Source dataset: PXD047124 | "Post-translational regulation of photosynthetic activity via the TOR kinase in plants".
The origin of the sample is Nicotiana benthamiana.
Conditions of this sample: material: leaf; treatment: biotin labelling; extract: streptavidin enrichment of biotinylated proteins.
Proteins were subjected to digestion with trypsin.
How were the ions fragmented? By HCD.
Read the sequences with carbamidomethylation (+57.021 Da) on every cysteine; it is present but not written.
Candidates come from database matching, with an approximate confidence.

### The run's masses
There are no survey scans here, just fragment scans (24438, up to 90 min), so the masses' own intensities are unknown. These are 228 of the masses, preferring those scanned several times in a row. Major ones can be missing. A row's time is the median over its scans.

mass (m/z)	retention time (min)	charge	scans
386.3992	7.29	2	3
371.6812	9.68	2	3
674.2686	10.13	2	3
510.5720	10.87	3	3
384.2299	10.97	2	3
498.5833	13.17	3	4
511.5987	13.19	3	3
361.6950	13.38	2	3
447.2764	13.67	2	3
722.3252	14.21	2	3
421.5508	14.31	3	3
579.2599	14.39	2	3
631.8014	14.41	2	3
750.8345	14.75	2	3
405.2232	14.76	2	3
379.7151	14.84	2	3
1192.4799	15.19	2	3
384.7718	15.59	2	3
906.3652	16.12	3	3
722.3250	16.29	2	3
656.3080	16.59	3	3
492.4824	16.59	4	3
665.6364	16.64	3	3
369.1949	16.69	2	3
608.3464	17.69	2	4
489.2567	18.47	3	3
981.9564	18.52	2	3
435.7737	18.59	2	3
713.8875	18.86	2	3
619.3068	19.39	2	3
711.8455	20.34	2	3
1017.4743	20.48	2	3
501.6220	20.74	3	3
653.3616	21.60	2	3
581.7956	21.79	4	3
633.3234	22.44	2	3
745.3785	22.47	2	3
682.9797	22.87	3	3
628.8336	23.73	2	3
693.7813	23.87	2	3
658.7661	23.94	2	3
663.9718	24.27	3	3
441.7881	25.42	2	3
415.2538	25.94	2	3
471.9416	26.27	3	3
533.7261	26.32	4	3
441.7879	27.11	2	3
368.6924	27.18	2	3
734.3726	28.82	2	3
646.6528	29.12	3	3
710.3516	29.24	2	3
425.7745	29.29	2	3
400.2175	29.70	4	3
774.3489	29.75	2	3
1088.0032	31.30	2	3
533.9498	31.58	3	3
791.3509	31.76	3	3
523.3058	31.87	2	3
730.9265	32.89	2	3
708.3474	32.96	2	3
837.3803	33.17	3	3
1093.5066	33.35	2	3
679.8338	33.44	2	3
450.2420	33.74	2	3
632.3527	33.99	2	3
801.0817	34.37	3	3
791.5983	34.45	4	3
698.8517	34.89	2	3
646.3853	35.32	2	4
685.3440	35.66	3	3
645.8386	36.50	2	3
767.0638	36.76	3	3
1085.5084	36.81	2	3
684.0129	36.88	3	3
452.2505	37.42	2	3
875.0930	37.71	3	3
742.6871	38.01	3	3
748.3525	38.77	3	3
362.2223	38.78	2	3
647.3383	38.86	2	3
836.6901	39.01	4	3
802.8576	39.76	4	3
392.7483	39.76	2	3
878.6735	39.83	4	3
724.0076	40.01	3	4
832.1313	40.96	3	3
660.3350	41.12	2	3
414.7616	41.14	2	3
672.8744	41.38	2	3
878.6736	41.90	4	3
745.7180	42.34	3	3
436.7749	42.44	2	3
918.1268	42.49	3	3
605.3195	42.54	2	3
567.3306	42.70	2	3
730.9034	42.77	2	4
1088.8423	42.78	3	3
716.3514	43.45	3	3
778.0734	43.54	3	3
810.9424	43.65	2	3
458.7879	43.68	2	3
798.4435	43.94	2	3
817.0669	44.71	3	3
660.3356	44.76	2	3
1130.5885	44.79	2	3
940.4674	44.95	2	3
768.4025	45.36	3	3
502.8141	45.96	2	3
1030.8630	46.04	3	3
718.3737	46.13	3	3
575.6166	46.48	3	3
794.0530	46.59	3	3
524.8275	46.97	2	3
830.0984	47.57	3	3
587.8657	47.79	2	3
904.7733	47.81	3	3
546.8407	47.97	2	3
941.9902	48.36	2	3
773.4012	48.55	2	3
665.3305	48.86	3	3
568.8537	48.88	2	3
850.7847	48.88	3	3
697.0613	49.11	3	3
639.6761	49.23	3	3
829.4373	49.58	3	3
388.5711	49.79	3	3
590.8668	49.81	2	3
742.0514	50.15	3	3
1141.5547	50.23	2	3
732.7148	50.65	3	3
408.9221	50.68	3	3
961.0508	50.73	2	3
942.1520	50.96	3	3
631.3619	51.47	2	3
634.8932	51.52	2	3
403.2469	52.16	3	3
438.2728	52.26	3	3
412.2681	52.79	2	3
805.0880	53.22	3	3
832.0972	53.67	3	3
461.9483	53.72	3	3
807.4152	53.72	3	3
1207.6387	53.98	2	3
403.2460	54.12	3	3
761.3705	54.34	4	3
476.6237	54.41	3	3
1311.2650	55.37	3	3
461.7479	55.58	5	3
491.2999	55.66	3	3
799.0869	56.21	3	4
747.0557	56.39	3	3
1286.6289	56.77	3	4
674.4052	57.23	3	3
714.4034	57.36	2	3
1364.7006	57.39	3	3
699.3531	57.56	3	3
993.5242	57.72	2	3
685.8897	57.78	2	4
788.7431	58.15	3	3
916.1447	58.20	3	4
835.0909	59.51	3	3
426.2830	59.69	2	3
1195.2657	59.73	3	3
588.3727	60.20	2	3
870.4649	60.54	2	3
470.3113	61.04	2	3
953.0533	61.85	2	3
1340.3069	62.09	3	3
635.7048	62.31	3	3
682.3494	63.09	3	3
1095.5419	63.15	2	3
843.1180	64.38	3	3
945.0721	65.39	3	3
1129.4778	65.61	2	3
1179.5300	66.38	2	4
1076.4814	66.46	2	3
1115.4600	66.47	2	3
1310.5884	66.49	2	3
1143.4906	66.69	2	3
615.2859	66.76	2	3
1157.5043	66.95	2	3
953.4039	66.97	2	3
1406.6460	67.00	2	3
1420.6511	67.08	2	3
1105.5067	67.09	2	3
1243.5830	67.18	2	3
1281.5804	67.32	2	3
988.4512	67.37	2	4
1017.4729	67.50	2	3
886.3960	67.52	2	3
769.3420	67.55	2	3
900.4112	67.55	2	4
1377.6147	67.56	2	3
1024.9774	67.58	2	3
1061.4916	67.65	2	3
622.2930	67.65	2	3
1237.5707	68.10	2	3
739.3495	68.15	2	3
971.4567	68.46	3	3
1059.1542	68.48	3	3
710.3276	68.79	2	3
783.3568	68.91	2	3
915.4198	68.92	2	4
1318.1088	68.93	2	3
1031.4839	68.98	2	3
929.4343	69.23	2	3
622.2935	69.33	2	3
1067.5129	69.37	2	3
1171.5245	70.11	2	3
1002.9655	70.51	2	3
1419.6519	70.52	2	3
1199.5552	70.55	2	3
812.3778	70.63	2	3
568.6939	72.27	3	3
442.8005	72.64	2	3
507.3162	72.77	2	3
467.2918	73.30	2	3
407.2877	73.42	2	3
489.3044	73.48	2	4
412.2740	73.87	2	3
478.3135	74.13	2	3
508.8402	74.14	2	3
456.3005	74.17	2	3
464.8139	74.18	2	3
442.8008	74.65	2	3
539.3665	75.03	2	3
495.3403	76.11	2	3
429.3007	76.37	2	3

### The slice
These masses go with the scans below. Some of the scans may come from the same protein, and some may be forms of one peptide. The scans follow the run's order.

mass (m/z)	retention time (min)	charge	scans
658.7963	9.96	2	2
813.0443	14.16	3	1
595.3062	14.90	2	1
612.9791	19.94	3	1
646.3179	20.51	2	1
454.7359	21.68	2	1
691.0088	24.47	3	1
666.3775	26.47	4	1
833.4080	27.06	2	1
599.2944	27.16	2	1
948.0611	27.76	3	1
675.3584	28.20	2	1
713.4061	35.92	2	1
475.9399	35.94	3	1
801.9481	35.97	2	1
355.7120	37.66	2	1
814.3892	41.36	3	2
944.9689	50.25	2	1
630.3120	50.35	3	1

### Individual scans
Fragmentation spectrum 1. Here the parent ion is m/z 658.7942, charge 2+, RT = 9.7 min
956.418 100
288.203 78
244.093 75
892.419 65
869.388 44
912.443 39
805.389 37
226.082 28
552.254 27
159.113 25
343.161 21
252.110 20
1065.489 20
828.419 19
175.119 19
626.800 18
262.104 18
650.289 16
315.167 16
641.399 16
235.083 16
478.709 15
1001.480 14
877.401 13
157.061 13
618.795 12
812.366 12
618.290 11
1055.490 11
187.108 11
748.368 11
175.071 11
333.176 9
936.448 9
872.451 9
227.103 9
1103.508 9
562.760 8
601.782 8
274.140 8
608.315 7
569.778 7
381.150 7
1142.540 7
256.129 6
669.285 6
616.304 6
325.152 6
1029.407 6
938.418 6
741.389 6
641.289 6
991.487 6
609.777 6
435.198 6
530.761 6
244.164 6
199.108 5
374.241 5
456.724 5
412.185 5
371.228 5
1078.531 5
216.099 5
Labelled peaks:
  374.24 y3
  608.32 y5
  812.37 y7
  869.39 y8
  435.20 y8^2
  956.42 y9
  478.71 y9^2
  1055.49 y10
  175.07 b2
  262.10 b3
  748.37 y7-CH4SO
  805.39 y8-CH4SO
  892.42 y9-CH4SO
  938.42 y9-H2O
  991.49 y10-CH4SO
  562.76 y11-H2O^2
  157.06 b2-H2O
  244.09 b3-H2O
  343.16 b4-H2O
  626.80 precursor-CH4SO^2
  650.29 precursor-NH3^2
  256.13 int. SSV-H2O
  274.14 int. SSV
  315.17 int. SNI
Shortlist: {"SSSVSGGM[Oxidation]M[Oxidation]SNIK": "very high, 99%"}

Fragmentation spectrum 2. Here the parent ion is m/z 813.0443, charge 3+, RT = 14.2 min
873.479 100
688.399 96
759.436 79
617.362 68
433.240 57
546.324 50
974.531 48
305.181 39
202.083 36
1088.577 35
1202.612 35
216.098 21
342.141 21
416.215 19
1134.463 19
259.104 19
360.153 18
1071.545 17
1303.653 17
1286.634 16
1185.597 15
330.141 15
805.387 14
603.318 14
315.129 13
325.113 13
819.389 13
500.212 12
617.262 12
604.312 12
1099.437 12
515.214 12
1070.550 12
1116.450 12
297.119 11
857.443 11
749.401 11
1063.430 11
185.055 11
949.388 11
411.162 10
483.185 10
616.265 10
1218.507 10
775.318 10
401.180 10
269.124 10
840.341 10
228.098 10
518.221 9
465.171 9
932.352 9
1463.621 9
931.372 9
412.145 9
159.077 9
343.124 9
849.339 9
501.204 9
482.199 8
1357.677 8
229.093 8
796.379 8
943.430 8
Labelled peaks:
  305.18 y3
  433.24 y4
  546.32 y5
  617.36 y6
  688.40 y7
  759.44 y8
  873.48 y9
  974.53 y10
  1088.58 y11
  1202.61 y12
  1303.65 y13
  202.08 b2
  259.10 b3
  360.15 b4
  518.22 b6
  949.39 b10
  1063.43 b11
  1134.46 b12
  416.22 y4-NH3
  1070.55 y11-H2O
  1071.55 y11-NH3
  1185.60 y12-NH3
  1286.63 y13-NH3
  1357.68 y14-NH3
  185.06 b2-NH3
  342.14 b4-H2O
  343.12 b4-NH3
  500.21 b6-H2O
  931.37 b10-H2O
  932.35 b10-NH3
  1116.45 b12-H2O
  159.08 int. GT
  216.10 int. NT
  229.09 int. NN
  330.14 int. NTN
  401.18 int. NTNA
Shortlist: {"SNGTSATDNTNATNNTNAAAIQSAK": "very high, 99%"}

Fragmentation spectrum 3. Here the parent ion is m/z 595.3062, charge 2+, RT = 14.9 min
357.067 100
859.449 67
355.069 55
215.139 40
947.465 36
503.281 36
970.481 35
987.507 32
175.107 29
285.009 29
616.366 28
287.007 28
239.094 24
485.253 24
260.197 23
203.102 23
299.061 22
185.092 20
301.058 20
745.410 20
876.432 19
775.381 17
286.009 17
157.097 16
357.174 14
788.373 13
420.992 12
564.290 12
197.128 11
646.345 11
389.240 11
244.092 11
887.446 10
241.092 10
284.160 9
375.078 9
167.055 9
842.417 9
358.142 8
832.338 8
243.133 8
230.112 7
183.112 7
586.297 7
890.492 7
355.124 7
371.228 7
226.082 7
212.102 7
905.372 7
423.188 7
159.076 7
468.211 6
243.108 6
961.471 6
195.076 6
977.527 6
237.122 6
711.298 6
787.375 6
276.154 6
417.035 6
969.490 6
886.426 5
Labelled peaks:
  260.20 y2
  389.24 y3
  503.28 y4
  616.37 y5
  745.41 y6
  859.45 y7
  987.51 y8
  203.10 b2
  371.23 y3-H2O
  842.42 y7-NH3
  969.49 y8-H2O
  970.48 y8-NH3
  485.25 y8-H2O^2
  185.09 b2-H2O
  175.11 a2
  586.30 precursor-H2O^2
  357.17 int. NEI
Shortlist: {"TTQNEINELK": "very high, 99%"}

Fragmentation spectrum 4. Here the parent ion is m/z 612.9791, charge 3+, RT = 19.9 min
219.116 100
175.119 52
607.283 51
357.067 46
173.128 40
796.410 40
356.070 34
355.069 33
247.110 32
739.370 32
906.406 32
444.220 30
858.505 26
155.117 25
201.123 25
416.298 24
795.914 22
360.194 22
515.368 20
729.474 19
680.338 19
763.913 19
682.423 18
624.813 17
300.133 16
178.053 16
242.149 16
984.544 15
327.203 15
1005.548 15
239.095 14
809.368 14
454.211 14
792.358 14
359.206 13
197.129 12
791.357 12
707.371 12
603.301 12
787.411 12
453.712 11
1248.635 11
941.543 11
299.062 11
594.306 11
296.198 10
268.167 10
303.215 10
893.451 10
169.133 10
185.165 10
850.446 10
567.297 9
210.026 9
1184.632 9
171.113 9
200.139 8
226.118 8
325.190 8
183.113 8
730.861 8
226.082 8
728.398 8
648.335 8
Labelled peaks:
  175.12 y1
  303.22 y2
  416.30 y3
  515.37 y4
  729.47 y6
  858.51 y7
  1005.55 y8
  1248.64 y10
  624.81 y10^2
  739.37 y12^2
  795.91 y13^2
  247.11 b2
  360.19 b3
  200.14 y3-NH3^2
  941.54 y8-CH4SO
  1184.63 y10-CH4SO
  680.34 y11-NH3^2
  707.37 y12-CH4SO^2
  730.86 y12-NH3^2
  763.91 y13-CH4SO^2
  787.41 y13-NH3^2
  183.11 b2-CH4SO
  296.20 b3-CH4SO
  219.12 a2
  796.41 y13^2 iso1
Shortlist: {"M[Oxidation]VLTQNEM[Oxidation]EDVVLKR": "very high, 99%"}

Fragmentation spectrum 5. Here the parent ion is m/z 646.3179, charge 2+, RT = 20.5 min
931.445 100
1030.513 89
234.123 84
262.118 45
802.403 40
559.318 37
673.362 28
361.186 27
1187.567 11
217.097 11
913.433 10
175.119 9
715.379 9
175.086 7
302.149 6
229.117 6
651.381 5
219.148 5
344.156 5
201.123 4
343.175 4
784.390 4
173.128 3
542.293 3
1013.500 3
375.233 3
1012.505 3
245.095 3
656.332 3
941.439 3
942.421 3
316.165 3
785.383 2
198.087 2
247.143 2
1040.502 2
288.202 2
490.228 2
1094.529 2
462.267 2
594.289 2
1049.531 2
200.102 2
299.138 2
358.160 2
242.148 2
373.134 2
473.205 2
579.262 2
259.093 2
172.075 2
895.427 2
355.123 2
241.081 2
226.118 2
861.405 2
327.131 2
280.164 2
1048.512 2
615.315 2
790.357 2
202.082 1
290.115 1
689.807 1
Labelled peaks:
  175.12 y1
  288.20 y2
  375.23 y3
  462.27 y4
  559.32 y5
  280.16 y5^2
  673.36 y6
  802.40 y7
  931.45 y8
  1030.51 y9
  262.12 b2
  361.19 b3
  490.23 b4
  542.29 y5-NH3
  656.33 y6-NH3
  784.39 y7-H2O
  785.38 y7-NH3
  913.43 y8-H2O
  1012.51 y9-H2O
  343.18 b3-H2O
  344.16 b3-NH3
  473.21 b4-NH3
  234.12 a2
  173.13 int. SL-CO
  201.12 int. SL
  219.15 int. FV-CO
  229.12 int. VE
  241.08 int. EE-H2O
  247.14 int. FV
  259.09 int. EE
  355.12 int. EEN-H2O
  358.16 int. VEE
  373.13 int. EEN
  1013.50 y9-H2O iso1
Shortlist: {"NFVEENPSSLR": "very high, 99%"}

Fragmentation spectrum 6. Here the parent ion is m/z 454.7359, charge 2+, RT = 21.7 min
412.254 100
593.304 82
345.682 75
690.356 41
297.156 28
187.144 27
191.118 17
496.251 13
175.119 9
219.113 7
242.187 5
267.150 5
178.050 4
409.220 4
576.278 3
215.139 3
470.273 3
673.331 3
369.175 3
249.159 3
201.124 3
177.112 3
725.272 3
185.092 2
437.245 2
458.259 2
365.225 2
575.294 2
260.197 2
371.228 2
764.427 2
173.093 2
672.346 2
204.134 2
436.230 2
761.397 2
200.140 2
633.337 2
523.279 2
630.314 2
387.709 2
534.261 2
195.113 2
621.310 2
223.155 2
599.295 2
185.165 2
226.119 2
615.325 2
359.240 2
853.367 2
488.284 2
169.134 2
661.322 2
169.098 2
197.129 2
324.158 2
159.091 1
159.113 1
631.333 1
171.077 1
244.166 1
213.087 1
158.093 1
Labelled peaks:
  175.12 y1
  409.22 y3
  496.25 y4
  593.30 y5
  297.16 y5^2
  690.36 y6
  345.68 y6^2
  761.40 y7
  219.11 b2
  158.09 y1-NH3
  575.29 y5-H2O
  576.28 y5-NH3
  672.35 y6-H2O
  673.33 y6-NH3
  191.12 a2
  169.10 int. AP
  185.09 int. PS
  195.11 int. PP
Shortlist: {"FAPPSFSR": "very high, 99%"}

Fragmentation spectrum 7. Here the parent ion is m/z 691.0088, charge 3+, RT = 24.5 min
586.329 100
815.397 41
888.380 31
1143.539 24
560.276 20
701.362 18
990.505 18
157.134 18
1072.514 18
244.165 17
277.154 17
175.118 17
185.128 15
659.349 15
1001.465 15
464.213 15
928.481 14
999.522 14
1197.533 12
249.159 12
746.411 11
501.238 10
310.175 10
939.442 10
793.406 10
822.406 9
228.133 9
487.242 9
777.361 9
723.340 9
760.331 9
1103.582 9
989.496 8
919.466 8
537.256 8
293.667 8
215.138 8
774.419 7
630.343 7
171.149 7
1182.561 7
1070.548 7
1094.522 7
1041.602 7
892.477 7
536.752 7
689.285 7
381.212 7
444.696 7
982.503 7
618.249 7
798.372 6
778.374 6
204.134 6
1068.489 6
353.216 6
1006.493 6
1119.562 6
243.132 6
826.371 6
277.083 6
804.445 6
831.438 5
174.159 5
Labelled peaks:
  175.12 y1
  586.33 y5
  293.67 y5^2
  701.36 y6
  815.40 y7
  928.48 y8
  999.52 y9
  1070.55 y10
  618.25 b5
  689.29 b6
  760.33 b7
  888.38 b8
  444.70 b8^2
  1001.47 b9
  501.24 b9^2
  1072.51 b10
  536.75 b10^2
  1143.54 b11
  798.37 y7-NH3
  982.50 y9-NH3
  157.13 int. LA-CO
  185.13 int. LA
  228.13 int. LN
  537.26 b10^2 iso1
Shortlist: {"STEYHAAQLAALNDPTVNR": "very high, 99%"}

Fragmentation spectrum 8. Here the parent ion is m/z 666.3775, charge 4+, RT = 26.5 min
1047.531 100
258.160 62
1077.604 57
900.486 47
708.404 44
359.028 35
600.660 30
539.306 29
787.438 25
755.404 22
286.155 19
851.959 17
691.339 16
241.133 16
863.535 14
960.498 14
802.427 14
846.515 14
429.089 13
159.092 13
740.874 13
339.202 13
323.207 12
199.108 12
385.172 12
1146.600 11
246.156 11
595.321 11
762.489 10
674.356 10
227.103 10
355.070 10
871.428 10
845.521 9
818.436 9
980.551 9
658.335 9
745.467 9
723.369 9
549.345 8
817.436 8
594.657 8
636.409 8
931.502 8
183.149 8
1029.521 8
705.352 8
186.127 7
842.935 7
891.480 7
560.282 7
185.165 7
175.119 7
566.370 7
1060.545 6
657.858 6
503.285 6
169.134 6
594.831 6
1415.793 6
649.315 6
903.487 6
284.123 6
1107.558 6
Labelled peaks: nothing assigned
Shortlist: none found

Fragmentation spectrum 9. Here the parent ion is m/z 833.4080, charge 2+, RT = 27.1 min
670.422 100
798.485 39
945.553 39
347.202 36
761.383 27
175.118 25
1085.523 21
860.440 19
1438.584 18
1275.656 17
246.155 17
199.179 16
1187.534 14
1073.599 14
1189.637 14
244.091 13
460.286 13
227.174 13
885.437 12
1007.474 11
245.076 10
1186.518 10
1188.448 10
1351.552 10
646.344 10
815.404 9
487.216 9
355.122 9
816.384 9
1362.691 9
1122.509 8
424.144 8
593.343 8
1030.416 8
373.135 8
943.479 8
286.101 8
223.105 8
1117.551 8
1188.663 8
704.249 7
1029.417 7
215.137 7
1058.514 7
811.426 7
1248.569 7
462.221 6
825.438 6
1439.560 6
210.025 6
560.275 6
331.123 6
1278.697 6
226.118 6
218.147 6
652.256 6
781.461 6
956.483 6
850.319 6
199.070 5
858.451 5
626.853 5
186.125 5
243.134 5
Labelled peaks:
  175.12 y1
  246.16 y2
  347.20 y3
  460.29 y4
  670.42 y6
  798.49 y7
  945.55 y8
  1073.60 y9
  1275.66 y11
  1362.69 y12
  781.46 y7-NH3
  199.07 b2-H2O
  286.10 b3-H2O
  373.14 b4-H2O
  850.32 b8-H2O
  199.18 int. LI-CO
  215.14 int. IT
  226.12 int. QP
  227.17 int. LI
  244.09 int. DQ
  331.12 int. SDQ
Shortlist: {"ESSSSDQFQPLITAR": "very high, 99%"}

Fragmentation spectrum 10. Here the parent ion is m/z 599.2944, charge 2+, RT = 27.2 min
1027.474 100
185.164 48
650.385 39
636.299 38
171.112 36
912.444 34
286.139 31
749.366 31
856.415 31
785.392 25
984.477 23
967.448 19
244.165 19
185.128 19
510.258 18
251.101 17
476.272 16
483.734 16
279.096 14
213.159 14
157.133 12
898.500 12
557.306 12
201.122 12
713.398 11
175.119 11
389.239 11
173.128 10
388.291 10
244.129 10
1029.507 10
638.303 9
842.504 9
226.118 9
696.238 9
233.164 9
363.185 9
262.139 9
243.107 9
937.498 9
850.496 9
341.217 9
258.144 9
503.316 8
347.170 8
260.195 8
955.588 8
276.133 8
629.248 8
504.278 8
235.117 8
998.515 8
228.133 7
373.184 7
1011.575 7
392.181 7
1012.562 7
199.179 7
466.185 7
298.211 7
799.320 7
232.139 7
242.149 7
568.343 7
Labelled peaks:
  389.24 y3
  476.27 y4
  636.30 y5
  912.44 y7
  1027.47 y8
  171.11 b2
  286.14 b3
  258.14 a3
  392.18 int. DYL
Shortlist: {"AVDYLCSLEK": "very high, 99%"}
Probably mixed in: DDPHACYSTVFDKLK [z=3] - y2 260.20, y3 388.29, y4 503.32, y5 650.39, b6 696.24, y7 850.50

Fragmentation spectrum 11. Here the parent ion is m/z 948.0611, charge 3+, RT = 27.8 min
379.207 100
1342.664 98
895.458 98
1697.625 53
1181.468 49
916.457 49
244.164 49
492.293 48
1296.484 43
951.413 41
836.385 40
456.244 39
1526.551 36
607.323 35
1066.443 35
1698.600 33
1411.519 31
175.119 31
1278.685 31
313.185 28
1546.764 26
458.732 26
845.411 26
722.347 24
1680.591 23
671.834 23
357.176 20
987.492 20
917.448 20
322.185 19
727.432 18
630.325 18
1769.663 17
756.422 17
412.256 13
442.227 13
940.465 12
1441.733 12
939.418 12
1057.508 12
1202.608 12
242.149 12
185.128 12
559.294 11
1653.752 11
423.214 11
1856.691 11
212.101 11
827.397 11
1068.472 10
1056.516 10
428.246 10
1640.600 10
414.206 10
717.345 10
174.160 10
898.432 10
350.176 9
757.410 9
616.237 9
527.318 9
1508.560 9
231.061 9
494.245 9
Labelled peaks:
  175.12 y1
  322.19 y2
  379.21 y3
  492.29 y4
  607.32 y5
  722.35 y6
  836.39 y7
  951.41 y8
  1066.44 y9
  1181.47 y10
  1296.48 y11
  1411.52 y12
  1526.55 y13
  1640.60 y14
  1697.63 y15
  185.13 b2
  313.19 b3
  412.26 b4
  559.29 b5
  630.33 b6
  845.41 b8
  916.46 b9
  987.49 b10
  1508.56 y13-H2O
  1680.59 y15-NH3
  827.40 b8-H2O
  898.43 b9-H2O
  1056.52 b11-H2O
  1057.51 b11-NH3
  231.06 int. DD
Shortlist: {"LAQVM[Oxidation]ASQAASAGNDDDDDDNDDLGFR": "very high, 99%"}

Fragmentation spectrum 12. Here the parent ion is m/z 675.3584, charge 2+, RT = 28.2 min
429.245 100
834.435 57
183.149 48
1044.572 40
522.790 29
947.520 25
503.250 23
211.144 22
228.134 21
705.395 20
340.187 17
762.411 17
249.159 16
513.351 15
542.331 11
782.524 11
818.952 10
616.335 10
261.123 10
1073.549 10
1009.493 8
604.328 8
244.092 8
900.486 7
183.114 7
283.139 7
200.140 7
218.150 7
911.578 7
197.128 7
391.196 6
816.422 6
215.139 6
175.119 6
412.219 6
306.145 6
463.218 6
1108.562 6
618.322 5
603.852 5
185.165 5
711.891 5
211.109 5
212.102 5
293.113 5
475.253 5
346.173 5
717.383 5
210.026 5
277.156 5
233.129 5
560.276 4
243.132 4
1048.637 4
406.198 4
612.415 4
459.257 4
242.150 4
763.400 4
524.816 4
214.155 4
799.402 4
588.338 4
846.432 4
Labelled peaks:
  218.15 y2
  429.25 y4
  542.33 y5
  705.40 y6
  834.44 y7
  947.52 y8
  1044.57 y9
  522.79 y9^2
  604.33 y10^2
  306.15 b3
  200.14 y2-H2O
  412.22 y4-NH3
  816.42 y7-H2O
  183.15 int. PI-CO
  211.14 int. PI
  212.10 int. PN
  215.14 int. IE-CO
  233.13 int. YP-CO
  243.13 int. IE
  249.16 int. YI-CO
  261.12 int. YP
  277.16 int. YI
  283.14 int. PNA
  293.11 int. EY
  340.19 int. PIE
  406.20 int. IEY
  503.25 int. YPIE
  616.34 int. PIEYI
Shortlist: {"AAYPIEYIPNAK": "very high, 99%"}

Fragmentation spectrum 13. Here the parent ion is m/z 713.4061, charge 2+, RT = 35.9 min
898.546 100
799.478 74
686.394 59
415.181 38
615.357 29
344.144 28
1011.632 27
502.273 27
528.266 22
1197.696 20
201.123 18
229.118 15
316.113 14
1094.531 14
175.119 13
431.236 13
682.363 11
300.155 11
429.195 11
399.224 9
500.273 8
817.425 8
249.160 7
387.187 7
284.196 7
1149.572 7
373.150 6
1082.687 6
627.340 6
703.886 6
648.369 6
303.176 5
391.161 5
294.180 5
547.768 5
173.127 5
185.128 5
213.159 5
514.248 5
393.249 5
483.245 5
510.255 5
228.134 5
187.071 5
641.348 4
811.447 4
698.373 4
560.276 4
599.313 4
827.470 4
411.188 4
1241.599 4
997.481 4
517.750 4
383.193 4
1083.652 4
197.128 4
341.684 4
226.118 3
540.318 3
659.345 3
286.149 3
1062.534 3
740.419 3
Labelled peaks:
  175.12 y1
  303.18 y2
  431.24 y3
  502.27 y4
  615.36 y5
  686.39 y6
  799.48 y7
  898.55 y8
  1011.63 y9
  1197.70 y11
  229.12 b2
  344.14 b3
  415.18 b4
  528.27 b5
  627.34 b6
  740.42 b7
  286.15 y2-NH3
  510.26 b5-H2O
  201.12 a2
  387.19 a4
  500.27 a5
  185.13 int. AI
  187.07 int. DA
  213.16 int. IV
  284.20 int. AIV
  300.16 int. DAI
  316.11 int. EDA
  399.22 int. DAIV
  429.20 int. EDAI
Shortlist: {"VEDAIVLALAQQR": "very high, 99%"}

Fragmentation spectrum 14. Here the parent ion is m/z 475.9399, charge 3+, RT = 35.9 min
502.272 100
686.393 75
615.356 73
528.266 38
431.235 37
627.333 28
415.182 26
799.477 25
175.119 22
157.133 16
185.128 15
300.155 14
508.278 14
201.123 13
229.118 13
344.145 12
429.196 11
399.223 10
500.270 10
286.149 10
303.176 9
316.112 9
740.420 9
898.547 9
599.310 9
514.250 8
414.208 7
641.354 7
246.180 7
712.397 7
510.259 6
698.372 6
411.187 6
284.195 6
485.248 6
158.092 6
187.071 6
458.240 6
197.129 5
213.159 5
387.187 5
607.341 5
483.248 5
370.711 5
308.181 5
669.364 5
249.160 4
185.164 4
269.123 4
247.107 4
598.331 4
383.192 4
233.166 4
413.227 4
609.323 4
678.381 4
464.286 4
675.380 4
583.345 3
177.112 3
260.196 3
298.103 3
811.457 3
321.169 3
The same neutral mass as scan 13, in a different charge state and at about the same time. Shared peaks include that scan's y1, y2, y3, y4, y5, y6, y7 and y8.
Labelled peaks:
  175.12 y1
  303.18 y2
  431.24 y3
  502.27 y4
  615.36 y5
  308.18 y5^2
  686.39 y6
  799.48 y7
  898.55 y8
  229.12 b2
  344.15 b3
  415.18 b4
  528.27 b5
  627.33 b6
  740.42 b7
  811.46 b8
  158.09 y1-NH3
  286.15 y2-NH3
  413.23 y3-H2O
  414.21 y3-NH3
  485.25 y4-NH3
  598.33 y5-NH3
  669.36 y6-NH3
  510.26 b5-H2O
  609.32 b6-H2O
  201.12 a2
  387.19 a4
  500.27 a5
  157.13 int. AI-CO
  185.13 int. AI
  185.16 int. IV-CO
  187.07 int. DA
  213.16 int. IV
  284.20 int. AIV
  298.10 int. EDA-H2O
  300.16 int. DAI
  316.11 int. EDA
  399.22 int. DAIV
  429.20 int. EDAI
Shortlist: {"VEDAIVLALAQQR": "very high, 99%"}

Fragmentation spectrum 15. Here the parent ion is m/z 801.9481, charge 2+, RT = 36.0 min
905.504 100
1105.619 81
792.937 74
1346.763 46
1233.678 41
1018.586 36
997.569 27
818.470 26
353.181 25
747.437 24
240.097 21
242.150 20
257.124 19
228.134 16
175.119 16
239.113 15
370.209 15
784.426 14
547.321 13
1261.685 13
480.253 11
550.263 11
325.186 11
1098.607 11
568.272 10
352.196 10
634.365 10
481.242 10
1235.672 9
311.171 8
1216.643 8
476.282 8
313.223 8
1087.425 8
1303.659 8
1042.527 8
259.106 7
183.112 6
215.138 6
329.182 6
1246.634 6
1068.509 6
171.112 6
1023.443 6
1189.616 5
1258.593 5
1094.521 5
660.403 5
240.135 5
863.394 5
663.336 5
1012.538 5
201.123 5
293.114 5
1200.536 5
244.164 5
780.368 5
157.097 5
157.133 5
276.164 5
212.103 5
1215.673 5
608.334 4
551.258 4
Labelled peaks:
  175.12 y1
  276.16 y2
  476.28 y4
  547.32 y5
  660.40 y6
  747.44 y7
  818.47 y8
  905.50 y9
  1018.59 y10
  1105.62 y11
  1233.68 y12
  1346.76 y13
  257.12 b2
  370.21 b3
  1215.67 y12-H2O
  1216.64 y12-NH3
  608.33 y12-H2O^2
  239.11 b2-H2O
  240.10 b2-NH3
  352.20 b3-H2O
  353.18 b3-NH3
  480.25 b4-H2O
  481.24 b4-NH3
  568.27 b5-NH3
  792.94 precursor-H2O^2
  183.11 int. SI-H2O
  201.12 int. SI
  215.14 int. LT
  242.15 int. QL
  311.17 int. LQS-H2O
  329.18 int. LQS
Shortlist: {"QQLQSISASLASLTR": "very high, 99%"}

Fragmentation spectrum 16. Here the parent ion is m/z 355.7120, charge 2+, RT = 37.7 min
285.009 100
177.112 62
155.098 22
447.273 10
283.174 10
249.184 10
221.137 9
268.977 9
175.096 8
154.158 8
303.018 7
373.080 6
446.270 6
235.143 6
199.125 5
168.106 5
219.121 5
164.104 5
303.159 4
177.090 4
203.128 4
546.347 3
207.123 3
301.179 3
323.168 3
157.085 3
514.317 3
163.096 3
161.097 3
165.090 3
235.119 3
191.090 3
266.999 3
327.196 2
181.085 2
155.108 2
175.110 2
Labelled peaks: nothing assigned
Shortlist: not identified

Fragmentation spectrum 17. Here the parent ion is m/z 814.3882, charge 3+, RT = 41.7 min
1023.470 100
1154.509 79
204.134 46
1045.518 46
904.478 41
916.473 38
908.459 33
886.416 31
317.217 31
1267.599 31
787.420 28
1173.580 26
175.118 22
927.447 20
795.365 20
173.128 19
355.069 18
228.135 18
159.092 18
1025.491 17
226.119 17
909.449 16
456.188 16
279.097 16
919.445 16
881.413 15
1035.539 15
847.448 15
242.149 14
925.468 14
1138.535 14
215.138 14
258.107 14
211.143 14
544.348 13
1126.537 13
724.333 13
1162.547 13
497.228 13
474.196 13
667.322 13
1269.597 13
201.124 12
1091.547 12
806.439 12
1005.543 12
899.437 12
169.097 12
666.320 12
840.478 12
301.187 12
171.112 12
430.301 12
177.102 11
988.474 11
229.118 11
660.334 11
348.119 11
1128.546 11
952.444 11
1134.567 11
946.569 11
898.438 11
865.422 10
Labelled peaks:
  204.13 y2
  317.22 y3
  430.30 y4
  544.35 y5
  787.42 y7
  916.47 y8
  1045.52 y9
  1173.58 y10
  666.32 b7
  795.37 b8
  908.46 b9
  1023.47 b10
  1154.51 b11
  1267.60 b12
  899.44 y8-NH3
  1138.54 b21-H2O^2
  171.11 int. LG
  201.12 int. LD-CO
  228.14 int. NL
  229.12 int. LD
  242.15 int. LQ
  258.11 int. QE
  667.32 b7 iso1
Shortlist: {"AASALHDELDMLQEENENLLGK as its M+1 isotope": "moderate, 80%", "AASALHDELDMLQ[Deamidated]EENENLLGK": "very low, 10%"}

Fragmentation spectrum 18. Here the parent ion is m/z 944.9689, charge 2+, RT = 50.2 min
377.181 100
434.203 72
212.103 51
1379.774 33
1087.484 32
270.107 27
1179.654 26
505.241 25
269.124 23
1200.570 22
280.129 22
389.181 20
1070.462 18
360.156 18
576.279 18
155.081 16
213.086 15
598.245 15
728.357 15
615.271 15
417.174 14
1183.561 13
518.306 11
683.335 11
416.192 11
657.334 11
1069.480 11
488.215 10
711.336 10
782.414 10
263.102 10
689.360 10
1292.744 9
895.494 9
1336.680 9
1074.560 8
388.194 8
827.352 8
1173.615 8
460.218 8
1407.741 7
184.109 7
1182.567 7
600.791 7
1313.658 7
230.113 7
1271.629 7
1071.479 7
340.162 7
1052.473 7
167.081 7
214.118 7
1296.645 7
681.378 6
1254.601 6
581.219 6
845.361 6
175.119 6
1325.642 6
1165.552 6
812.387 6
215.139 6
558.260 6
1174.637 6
Labelled peaks:
  280.13 y2
  377.18 y3
  434.20 y4
  505.24 y5
  576.28 y6
  689.36 y7
  615.27 b6
  728.36 b7
  1087.48 b10
  1200.57 b11
  1313.66 b12
  263.10 y2-NH3
  360.16 y3-NH3
  416.19 y4-H2O
  417.17 y4-NH3
  488.22 y5-NH3
  598.25 b6-NH3
  711.34 b7-NH3
  812.39 b8-NH3
  1069.48 b10-H2O
  1070.46 b10-NH3
  1182.57 b11-H2O
  1296.65 b12-NH3
  155.08 int. GP
  184.11 int. PN-CO
  212.10 int. PN
  215.14 int. LT
  269.12 int. GPN
  340.16 int. AGPN
Shortlist: {"IGTDNNLTEEILAAGPNF": "very high, 99%"}

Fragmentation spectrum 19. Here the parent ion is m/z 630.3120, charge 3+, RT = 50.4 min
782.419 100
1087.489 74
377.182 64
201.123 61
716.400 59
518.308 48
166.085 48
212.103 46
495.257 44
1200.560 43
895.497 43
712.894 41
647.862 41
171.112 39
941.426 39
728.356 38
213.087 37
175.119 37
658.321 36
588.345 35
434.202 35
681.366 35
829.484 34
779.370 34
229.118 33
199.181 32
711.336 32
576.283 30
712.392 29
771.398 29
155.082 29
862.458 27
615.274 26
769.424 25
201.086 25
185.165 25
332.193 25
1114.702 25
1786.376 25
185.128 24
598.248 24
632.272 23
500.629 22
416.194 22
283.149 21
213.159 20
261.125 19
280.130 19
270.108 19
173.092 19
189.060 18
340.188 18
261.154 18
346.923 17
The same neutral mass as scan 18, at another charge and at about the same time. Shared peaks include scan 18's b6, b7, b10, b11, y2, y3, y4 and y6.
Labelled peaks:
  166.09 y1
  280.13 y2
  377.18 y3
  434.20 y4
  576.28 y6
  171.11 b2
  615.27 b6
  728.36 b7
  1087.49 b10
  1200.56 b11
  416.19 y4-H2O
  598.25 b6-NH3
  711.34 b7-NH3
  941.43 b9-NH3
Shortlist: {"IGTDNNLTEEILAAGPNF": "very high, 99%"}

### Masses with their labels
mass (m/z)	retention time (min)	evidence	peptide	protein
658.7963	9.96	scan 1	SSSVSGGM[Oxidation]M[Oxidation]SNIK	Uncharacterized protein LOC104230617 isoform X1 (A0A1U7WPB4)
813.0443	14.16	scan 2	SNGTSATDNTNATNNTNAAAIQSAK	Uncharacterized protein LOC104230617 isoform X1 (A0A1U7WPB4)
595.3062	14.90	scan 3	TTQNEINELK	Uncharacterized protein LOC104241754 (A0A1U7XZB8)
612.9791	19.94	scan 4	M[Oxidation]VLTQNEM[Oxidation]EDVVLKR	Uncharacterized protein LOC104230617 isoform X1 (A0A1U7WPB4)
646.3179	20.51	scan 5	NFVEENPSSLR	Uncharacterized protein LOC104230617 isoform X1 (A0A1U7WPB4)
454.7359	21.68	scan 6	FAPPSFSR	Uncharacterized protein LOC104230617 isoform X1 (A0A1U7WPB4)
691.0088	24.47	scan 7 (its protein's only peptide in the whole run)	STEYHAAQLAALNDPTVNR	Pumilio homolog 1 isoform X1 (A0A1S3Y3F6) (rests on one peptide)
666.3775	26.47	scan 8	unassigned	-
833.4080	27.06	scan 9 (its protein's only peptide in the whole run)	ESSSSDQFQPLITAR	Uncharacterized protein LOC104241639 (A0A1U7XZ17) (rests on one peptide)
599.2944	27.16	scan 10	AVDYLCSLEK	phosphoenolpyruvate carboxykinase (ATP) (A0A1U7XED9)
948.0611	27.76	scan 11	LAQVM[Oxidation]ASQAASAGNDDDDDDNDDLGFR	Uncharacterized protein LOC104230617 isoform X1 (A0A1U7WPB4)
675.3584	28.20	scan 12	AAYPIEYIPNAK	phosphoenolpyruvate carboxykinase (ATP) (A0A1U7XED9)
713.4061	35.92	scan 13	VEDAIVLALAQQR	Uncharacterized protein LOC104230617 isoform X1 (A0A1U7WPB4)
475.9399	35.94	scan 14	VEDAIVLALAQQR	Uncharacterized protein LOC104230617 isoform X1 (A0A1U7WPB4)
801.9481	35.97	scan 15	QQLQSISASLASLTR	phosphoenolpyruvate carboxykinase (ATP) (A0A1U7XED9)
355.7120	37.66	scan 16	unassigned	-
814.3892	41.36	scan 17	AASALHDELDMLQEENENLLGK as its M+1 isotope (uncertain)	Uncharacterized protein LOC104230617 isoform X1 (A0A1U7WPB4)
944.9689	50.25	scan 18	IGTDNNLTEEILAAGPNF	phosphoenolpyruvate carboxykinase (ATP) (A0A1U7XED9)
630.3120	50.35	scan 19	IGTDNNLTEEILAAGPNF	phosphoenolpyruvate carboxykinase (ATP) (A0A1U7XED9)

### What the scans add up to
- Scans 1, 2, 4, 5, 6, 11, 13, 14 and 17: 8 peptides of Uncharacterized protein LOC104230617 isoform X1 (LOC104230617, A0A1U7WPB4, Nicotiana sylvestris). These scans cover residues 41-53, 67-126, 140-150, 212-233, 335-349 and 442-454 of its 557 residues.
- Scans 10, 12, 15, 18 and 19: 4 peptides of phosphoenolpyruvate carboxykinase (ATP) (LOC104235885, A0A1U7XED9, Nicotiana sylvestris). These scans cover residues 82-96, 220-229, 447-458 and 645-662 of its 662 residues.